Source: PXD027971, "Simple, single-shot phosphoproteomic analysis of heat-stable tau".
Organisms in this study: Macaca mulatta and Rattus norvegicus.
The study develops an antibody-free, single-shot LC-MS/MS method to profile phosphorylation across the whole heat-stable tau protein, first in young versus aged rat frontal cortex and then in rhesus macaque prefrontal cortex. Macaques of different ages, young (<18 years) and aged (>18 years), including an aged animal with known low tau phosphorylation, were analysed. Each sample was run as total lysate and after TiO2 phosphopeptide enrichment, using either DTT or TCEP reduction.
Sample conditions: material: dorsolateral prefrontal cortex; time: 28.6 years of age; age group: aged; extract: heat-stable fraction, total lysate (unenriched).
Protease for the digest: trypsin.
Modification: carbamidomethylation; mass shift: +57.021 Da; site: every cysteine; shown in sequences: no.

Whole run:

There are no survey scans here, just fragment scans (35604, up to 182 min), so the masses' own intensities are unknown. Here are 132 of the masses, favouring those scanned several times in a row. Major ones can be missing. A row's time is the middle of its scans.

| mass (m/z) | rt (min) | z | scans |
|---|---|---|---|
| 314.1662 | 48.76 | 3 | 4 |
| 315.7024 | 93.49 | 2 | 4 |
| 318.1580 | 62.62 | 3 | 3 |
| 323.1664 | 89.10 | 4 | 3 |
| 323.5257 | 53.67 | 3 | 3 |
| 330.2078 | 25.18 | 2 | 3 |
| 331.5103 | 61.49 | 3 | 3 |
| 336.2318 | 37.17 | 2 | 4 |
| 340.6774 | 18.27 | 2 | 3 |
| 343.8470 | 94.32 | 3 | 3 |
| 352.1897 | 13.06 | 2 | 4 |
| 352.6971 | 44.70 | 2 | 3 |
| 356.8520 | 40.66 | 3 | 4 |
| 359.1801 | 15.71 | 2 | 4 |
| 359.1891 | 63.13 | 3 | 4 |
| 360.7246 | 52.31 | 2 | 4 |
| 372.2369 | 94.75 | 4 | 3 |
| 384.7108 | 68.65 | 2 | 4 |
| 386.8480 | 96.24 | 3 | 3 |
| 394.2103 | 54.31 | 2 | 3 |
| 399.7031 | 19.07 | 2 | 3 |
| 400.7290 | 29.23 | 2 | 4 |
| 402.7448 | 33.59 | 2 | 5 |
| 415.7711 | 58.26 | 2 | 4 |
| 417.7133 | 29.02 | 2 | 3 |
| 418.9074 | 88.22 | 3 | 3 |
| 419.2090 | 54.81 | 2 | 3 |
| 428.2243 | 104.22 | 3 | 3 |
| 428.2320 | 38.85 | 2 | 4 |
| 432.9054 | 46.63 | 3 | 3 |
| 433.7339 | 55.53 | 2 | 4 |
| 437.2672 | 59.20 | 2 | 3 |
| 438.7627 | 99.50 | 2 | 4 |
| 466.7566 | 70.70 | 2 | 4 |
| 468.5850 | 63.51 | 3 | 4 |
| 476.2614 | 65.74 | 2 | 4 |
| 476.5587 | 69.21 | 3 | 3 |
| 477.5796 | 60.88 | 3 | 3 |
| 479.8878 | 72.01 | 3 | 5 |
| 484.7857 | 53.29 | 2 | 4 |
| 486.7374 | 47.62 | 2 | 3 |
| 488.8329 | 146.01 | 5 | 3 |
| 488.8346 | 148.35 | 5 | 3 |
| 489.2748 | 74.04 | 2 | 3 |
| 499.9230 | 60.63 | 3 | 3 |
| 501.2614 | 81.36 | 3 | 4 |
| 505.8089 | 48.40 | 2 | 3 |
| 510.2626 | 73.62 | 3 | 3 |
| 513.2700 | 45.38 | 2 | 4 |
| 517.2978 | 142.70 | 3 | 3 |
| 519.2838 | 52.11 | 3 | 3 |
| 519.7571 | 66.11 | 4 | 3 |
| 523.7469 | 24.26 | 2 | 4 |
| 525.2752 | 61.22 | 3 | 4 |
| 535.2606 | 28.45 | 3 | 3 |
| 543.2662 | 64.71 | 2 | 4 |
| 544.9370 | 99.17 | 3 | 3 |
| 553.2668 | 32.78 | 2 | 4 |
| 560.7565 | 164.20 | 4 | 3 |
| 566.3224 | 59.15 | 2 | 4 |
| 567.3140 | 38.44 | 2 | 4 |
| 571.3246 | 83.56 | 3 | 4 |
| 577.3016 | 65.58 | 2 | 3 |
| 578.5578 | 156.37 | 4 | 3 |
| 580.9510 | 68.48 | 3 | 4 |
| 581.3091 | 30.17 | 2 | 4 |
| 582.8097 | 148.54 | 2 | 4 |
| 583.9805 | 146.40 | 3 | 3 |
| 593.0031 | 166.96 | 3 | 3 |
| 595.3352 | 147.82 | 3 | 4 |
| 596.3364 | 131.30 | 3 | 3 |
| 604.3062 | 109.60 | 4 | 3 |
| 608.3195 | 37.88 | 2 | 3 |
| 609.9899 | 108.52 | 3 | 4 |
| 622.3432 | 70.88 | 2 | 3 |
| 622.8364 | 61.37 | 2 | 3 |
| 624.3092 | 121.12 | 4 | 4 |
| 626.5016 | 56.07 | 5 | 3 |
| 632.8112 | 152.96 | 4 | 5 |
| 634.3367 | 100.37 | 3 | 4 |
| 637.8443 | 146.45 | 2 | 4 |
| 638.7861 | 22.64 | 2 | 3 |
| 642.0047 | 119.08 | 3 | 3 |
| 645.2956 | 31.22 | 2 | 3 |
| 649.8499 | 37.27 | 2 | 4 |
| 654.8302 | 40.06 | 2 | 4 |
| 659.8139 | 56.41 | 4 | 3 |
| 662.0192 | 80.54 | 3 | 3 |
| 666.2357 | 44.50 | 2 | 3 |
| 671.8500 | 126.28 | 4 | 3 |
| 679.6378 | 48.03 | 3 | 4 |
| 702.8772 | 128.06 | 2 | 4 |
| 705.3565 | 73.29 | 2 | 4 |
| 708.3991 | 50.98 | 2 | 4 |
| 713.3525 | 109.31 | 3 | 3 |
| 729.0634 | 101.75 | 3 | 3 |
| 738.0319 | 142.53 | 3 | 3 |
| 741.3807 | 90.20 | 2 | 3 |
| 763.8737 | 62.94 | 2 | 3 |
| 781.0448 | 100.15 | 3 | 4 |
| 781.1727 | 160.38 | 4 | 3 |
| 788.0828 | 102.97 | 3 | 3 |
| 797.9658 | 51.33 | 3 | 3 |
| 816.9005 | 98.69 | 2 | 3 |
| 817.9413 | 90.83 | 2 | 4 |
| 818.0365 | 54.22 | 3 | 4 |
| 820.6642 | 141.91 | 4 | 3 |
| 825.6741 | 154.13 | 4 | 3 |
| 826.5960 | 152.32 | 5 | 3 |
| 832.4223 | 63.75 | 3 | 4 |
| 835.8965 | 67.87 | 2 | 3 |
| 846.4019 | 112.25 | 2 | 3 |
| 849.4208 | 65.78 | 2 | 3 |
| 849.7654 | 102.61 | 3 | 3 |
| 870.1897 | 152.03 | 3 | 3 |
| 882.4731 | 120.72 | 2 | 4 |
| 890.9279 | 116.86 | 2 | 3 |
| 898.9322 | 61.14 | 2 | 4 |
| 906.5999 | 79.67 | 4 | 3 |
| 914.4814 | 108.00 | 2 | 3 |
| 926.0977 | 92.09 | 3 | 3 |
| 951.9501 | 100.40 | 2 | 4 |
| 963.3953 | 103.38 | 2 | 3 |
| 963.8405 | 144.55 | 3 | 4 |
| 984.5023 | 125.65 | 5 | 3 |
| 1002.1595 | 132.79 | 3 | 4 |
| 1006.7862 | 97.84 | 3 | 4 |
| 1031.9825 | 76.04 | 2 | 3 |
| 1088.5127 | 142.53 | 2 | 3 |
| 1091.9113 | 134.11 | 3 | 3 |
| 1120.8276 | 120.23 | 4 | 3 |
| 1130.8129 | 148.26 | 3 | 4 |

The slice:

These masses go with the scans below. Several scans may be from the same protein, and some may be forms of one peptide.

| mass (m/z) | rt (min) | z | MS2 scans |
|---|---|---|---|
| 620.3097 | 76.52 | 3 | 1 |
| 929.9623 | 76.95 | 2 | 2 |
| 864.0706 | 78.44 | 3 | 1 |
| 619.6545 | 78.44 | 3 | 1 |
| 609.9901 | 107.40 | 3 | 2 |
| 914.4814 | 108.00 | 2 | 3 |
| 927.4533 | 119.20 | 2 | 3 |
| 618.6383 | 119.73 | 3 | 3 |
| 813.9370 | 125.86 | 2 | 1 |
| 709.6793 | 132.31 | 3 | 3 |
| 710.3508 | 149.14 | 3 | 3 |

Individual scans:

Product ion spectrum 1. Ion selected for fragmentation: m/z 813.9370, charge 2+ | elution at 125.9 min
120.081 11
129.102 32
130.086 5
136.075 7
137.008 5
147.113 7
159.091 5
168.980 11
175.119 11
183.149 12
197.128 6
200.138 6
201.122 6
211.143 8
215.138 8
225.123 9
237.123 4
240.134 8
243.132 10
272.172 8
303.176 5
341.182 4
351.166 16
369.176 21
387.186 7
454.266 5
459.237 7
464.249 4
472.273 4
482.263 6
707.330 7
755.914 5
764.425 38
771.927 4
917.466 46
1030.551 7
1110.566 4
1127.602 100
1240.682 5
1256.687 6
Putative peptide: ELGSLPLPLSTSEQR, 99%
Source protein: Syntaxin-12 (EGK_00447, G7MHZ1)
Interpreted peaks: 175.119 -> y1, 183.149 -> int. LP-CO, 201.122 -> int. SL, 211.143 -> int. LP, 215.138 -> a2, 225.123 -> b2-H2O, 243.132 -> b2, 303.176 -> y2, 369.176 -> b4-H2O, 387.186 -> b4, 459.237 -> y8²⁺, 482.263 -> b5-H2O, 707.330 -> y6, 917.466 -> y8, 1030.551 -> y9, 1110.566 -> y10-NH3, 1127.602 -> y10, 1240.682 -> y11

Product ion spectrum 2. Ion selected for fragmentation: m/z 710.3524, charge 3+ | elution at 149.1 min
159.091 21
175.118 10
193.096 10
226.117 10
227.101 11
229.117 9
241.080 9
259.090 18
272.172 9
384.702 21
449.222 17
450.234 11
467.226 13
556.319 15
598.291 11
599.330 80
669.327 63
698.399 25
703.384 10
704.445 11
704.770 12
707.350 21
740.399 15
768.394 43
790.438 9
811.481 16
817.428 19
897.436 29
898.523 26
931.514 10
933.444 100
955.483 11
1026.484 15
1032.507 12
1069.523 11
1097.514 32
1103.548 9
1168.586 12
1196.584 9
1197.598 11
Putative peptide: unassigned

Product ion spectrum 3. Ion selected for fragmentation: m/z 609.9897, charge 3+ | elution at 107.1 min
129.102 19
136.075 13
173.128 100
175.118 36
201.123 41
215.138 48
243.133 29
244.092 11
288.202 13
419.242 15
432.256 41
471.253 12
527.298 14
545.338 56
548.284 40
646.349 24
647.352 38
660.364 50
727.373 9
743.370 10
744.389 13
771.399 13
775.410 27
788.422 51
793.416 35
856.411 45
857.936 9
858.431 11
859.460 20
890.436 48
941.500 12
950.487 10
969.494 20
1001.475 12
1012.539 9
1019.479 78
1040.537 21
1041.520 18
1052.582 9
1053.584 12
Putative peptide: LEVERDNLAQDLGTVR, 99%
Source protein: Glial fibrillary acidic protein (GFAP, I2CYJ9)
Interpreted peaks: 175.118 -> y1, 215.138 -> a2, 243.133 -> b2, 244.092 -> int. QD, 432.256 -> y4, 545.338 -> y5, 660.364 -> y6, 771.399 -> y7-NH3, 788.422 -> y7, 793.416 -> y14²⁺, 856.411 -> b7, 857.936 -> y15²⁺, 858.431 -> y15²⁺ iso1, 859.460 -> y8, 941.500 -> a8, 969.494 -> b8, 1012.539 -> a9, 1040.537 -> b9
Further peaks fit a co-eluting peptide: SLEDQVEMLR [z=2] - 201.123 -> b2, 288.202 -> y2, 419.242 -> y3, 548.284 -> y4, 647.352 -> y5, 775.410 -> y6, 890.436 -> y7, 1019.479 -> y8

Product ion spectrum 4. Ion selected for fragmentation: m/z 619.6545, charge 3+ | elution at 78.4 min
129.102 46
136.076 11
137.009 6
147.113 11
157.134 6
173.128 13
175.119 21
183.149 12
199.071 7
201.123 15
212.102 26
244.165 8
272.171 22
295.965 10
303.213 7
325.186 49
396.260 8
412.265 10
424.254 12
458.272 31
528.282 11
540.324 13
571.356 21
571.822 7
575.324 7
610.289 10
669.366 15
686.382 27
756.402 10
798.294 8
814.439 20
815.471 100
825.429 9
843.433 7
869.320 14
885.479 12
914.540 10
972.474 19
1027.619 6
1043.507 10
Putative peptide: RLAAQESSEAQDISVPR, 99%
Source protein: WASH complex subunit FAM21A (FAM21A, H9Z8S6)
Interpreted peaks: 175.119 -> y1, 272.171 -> y2, 412.265 -> b4, 458.272 -> y4, 540.324 -> b5, 571.356 -> y5, 669.366 -> b6, 686.382 -> y6, 756.402 -> b7, 814.439 -> y7, 843.433 -> b8, 885.479 -> y8, 972.474 -> b9, 1043.507 -> b10

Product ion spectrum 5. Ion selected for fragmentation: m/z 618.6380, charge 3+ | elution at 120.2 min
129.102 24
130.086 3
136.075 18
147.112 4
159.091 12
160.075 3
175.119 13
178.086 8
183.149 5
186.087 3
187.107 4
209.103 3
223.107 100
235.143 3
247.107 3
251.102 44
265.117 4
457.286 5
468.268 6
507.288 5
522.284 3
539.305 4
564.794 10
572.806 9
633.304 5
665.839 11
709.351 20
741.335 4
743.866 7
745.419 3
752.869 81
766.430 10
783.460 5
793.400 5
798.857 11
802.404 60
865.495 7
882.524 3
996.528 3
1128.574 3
Putative peptide: SYVSSGEMMVGGLAPGRR, 99%
Source protein: Glial fibrillary acidic protein (GFAP, I2CYJ9)
Interpreted peaks: 136.075 -> Imm-Y, 175.119 -> y1, 187.107 -> int. VS, 223.107 -> a2, 251.102 -> b2, 468.268 -> y4-NH3, 507.288 -> y10²⁺, 539.305 -> y5-NH3, 572.806 -> y11²⁺, 665.839 -> y13²⁺, 709.351 -> y14²⁺, 743.866 -> y15-H2O²⁺, 752.869 -> y15²⁺, 766.430 -> y8-NH3, 783.460 -> y8, 793.400 -> y16-H2O²⁺, 802.404 -> y16²⁺, 865.495 -> y9-NH3, 882.524 -> y9

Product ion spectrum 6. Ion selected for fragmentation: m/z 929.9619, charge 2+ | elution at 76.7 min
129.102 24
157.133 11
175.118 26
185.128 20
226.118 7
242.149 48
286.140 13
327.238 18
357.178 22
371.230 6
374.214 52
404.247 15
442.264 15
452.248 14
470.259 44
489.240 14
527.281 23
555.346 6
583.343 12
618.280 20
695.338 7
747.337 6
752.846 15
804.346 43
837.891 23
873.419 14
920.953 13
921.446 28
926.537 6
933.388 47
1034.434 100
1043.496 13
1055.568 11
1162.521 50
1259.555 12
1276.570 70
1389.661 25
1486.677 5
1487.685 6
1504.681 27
Putative peptide: LAGLDINKTEGEEDAQR, 99%
Source protein: cAMP-dependent protein kinase inhibitor (EGK_19061, A0A8J8XFU5)
Interpreted peaks: 157.133 -> a2, 175.118 -> y1, 185.128 -> b2, 242.149 -> b3, 286.140 -> int. GLD, 357.178 -> int. AGLD, 374.214 -> y3, 442.264 -> a5, 452.248 -> b5-H2O, 470.259 -> b5, 489.240 -> y4, 555.346 -> a6, 583.343 -> b6, 618.280 -> y5, 695.338 -> y12²⁺, 752.846 -> y13²⁺, 804.346 -> y7, 837.891 -> y15²⁺, 873.419 -> y16²⁺, 920.953 -> precursor-H2O²⁺, 921.446 -> precursor-NH3²⁺, 926.537 -> b9, 933.388 -> y8, 1034.434 -> y9, 1055.568 -> b10, 1162.521 -> y10, 1259.555 -> y11-NH3, 1276.570 -> y11, 1389.661 -> y12, 1486.677 -> y13-H2O, 1487.685 -> y13-H2O iso1, 1504.681 -> y13

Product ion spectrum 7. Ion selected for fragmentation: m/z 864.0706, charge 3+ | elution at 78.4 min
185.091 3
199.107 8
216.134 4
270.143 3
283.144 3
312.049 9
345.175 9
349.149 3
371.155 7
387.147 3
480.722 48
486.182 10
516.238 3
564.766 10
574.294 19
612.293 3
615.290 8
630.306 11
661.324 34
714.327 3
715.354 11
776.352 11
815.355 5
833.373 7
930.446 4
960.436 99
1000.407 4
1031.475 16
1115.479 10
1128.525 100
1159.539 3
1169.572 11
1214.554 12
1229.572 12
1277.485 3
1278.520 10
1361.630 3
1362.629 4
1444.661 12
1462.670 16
Putative peptide: SKEPSTPGTDDVFTPAPSDSPSSQR, 99%
Source protein: Sodium/hydrogen exchanger (SLC9A1, H9FYP5)
Interpreted peaks: 185.091 -> int. PS, 199.107 -> b2-NH3, 216.134 -> b2, 270.143 -> int. TPA, 345.175 -> b3, 371.155 -> int. PGTD, 387.147 -> int. PSDS, 480.722 -> y9²⁺, 486.182 -> int. PGTDD, 516.238 -> y10²⁺, 564.766 -> y11²⁺, 574.294 -> y5, 612.293 -> b6-H2O, 615.290 -> y12²⁺, 630.306 -> b6, 661.324 -> y6, 776.352 -> y7, 960.436 -> y9, 1031.475 -> y10, 1115.479 -> b11, 1128.525 -> y11, 1214.554 -> b12, 1229.572 -> y12, 1361.630 -> b13, 1362.629 -> b13 iso1, 1444.661 -> b14-H2O, 1462.670 -> b14

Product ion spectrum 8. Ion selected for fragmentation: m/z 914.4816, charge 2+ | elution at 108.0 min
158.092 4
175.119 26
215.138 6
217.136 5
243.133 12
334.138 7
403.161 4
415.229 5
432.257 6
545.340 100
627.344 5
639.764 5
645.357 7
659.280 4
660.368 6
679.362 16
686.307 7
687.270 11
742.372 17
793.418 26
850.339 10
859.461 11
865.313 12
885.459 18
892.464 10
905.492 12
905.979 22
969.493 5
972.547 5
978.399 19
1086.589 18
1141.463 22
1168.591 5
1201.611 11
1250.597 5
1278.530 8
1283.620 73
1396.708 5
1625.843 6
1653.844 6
Same neutral mass as scan 3, in a different charge state. The peaks in common include scan 3's b2, b8, y1, y4, y5, y6, y8 and y14²⁺.
Putative peptide: LEVERDNLAQDLGTVR, 99%
Source protein: Glial fibrillary acidic protein (GFAP, I2CYJ9)
Interpreted peaks: 158.092 -> y1-NH3, 175.119 -> y1, 215.138 -> a2, 243.133 -> b2, 415.229 -> y4-NH3, 432.257 -> y4, 545.340 -> y5, 627.344 -> b5, 660.368 -> y6, 679.362 -> y12²⁺, 742.372 -> b6, 793.418 -> y14²⁺, 859.461 -> y8, 969.493 -> b8, 972.547 -> y9, 1086.589 -> y10, 1168.591 -> b10, 1201.611 -> y11, 1283.620 -> b11, 1396.708 -> b12, 1625.843 -> a15, 1653.844 -> b15

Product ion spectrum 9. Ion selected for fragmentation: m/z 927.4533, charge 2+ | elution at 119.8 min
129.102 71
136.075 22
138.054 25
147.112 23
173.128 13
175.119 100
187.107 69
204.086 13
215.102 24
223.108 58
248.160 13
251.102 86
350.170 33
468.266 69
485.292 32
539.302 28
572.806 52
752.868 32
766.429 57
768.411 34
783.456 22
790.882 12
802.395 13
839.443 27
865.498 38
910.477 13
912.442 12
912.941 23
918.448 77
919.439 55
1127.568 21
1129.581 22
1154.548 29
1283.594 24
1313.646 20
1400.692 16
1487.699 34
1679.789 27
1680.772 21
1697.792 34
Same neutral mass as scan 5, at another charge and at about the same time. Shared peaks include scan 5's b2, y1, y8, y11²⁺ and y15²⁺.
Putative peptide: SYVSSGEMMVGGLAPGRR, 90%
Source protein: Glial fibrillary acidic protein (GFAP, I2CYJ9)
Interpreted peaks: 136.075 -> Imm-Y, 175.119 -> y1, 187.107 -> int. VS, 223.108 -> a2, 251.102 -> b2, 350.170 -> b3, 468.266 -> y4-NH3, 485.292 -> y4, 539.302 -> y5-NH3, 572.806 -> y11²⁺, 752.868 -> y15²⁺, 766.429 -> y8-NH3, 783.456 -> y8, 865.498 -> y9-NH3, 918.448 -> precursor-H2O²⁺, 1127.568 -> y11-NH3, 1313.646 -> y13-NH3, 1487.699 -> y15-NH3, 1679.789 -> b17

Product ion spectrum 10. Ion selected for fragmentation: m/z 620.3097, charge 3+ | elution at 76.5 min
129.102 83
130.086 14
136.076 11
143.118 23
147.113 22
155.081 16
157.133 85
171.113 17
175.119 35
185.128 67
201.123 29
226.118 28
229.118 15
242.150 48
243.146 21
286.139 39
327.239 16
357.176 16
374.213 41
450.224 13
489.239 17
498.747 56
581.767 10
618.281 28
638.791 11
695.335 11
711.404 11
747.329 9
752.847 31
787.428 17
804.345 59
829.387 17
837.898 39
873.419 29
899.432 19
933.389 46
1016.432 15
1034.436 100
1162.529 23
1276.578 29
The same neutral mass as scan 6, in a different charge state and at about the same time. Recurring here: that scan's y8, y9, y10, y11, y12²⁺, y13²⁺, y15²⁺ and y16²⁺.
Putative peptide: LAGLDINKTEGEEDAQR, 99%
Source protein: cAMP-dependent protein kinase inhibitor (EGK_19061, A0A8J8XFU5)
Interpreted peaks: 143.118 -> int. GL-CO, 157.133 -> a2, 171.113 -> int. GL, 175.119 -> y1, 185.128 -> b2, 201.123 -> int. LD-CO, 229.118 -> int. LD, 242.150 -> b3, 243.146 -> int. NK, 286.139 -> int. GLD, 357.176 -> int. AGLD, 374.213 -> y3, 489.239 -> y4, 581.767 -> y10²⁺, 618.281 -> y5, 638.791 -> y11²⁺, 695.335 -> y12²⁺, 747.329 -> y6, 752.847 -> y13²⁺, 804.345 -> y7, 829.387 -> y15-NH3²⁺, 837.898 -> y15²⁺, 873.419 -> y16²⁺, 933.389 -> y8, 1016.432 -> y9-H2O, 1034.436 -> y9, 1162.529 -> y10, 1276.578 -> y11

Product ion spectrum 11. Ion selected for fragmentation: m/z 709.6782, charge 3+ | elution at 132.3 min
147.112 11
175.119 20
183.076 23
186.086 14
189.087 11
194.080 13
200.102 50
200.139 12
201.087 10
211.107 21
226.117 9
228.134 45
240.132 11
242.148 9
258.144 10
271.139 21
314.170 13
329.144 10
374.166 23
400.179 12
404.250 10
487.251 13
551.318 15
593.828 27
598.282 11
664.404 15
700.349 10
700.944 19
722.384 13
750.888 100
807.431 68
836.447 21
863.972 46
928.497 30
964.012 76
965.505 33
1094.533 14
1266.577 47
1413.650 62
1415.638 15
Putative peptide: VQSTANIFGDEEGDLFKEK, 99%
Source protein: WASH complex subunit FAM21A (FAM21A, H9Z8S6)
Interpreted peaks: 147.112 -> y1, 200.139 -> a2, 211.107 -> b2-NH3, 228.134 -> b2, 258.144 -> y2-H2O, 374.166 -> int. STAN, 404.250 -> y3, 487.251 -> b5, 551.318 -> y4, 664.404 -> y5, 836.447 -> y7, 1094.533 -> y9, 1266.577 -> y11, 1413.650 -> y12

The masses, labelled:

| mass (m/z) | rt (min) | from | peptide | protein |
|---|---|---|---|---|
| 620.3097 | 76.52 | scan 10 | LAGLDINKTEGEEDAQR | cAMP-dependent protein kinase inhibitor (A0A8J8XFU5) |
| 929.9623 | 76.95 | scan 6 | LAGLDINKTEGEEDAQR | cAMP-dependent protein kinase inhibitor (A0A8J8XFU5) |
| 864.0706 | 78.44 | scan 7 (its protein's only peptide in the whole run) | SKEPSTPGTDDVFTPAPSDSPSSQR | SLC9A1 (rests on one peptide) |
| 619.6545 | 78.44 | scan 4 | RLAAQESSEAQDISVPR | FAM21A |
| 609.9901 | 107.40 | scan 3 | LEVERDNLAQDLGTVR | GFAP |
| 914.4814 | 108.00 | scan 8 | LEVERDNLAQDLGTVR | GFAP |
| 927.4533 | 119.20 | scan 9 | SYVSSGEMMVGGLAPGRR | GFAP |
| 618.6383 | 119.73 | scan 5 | SYVSSGEMMVGGLAPGRR | GFAP |
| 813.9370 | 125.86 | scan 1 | ELGSLPLPLSTSEQR | Syntaxin-12 (G7MHZ1) |
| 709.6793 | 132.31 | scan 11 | VQSTANIFGDEEGDLFKEK | FAM21A |
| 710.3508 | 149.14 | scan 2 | unassigned | - |

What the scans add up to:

- Scans 3, 5, 8 and 9: 2 peptides of Glial fibrillary acidic protein (GFAP, I2CYJ9). These scans cover residues 13-30 and 137-152 of its 432 residues.
- Scans 4 and 11: 2 peptides of WASH complex subunit FAM21A (FAM21A, H9Z8S6). These scans cover residues 474-492 and 1045-1061 of its 1335 residues.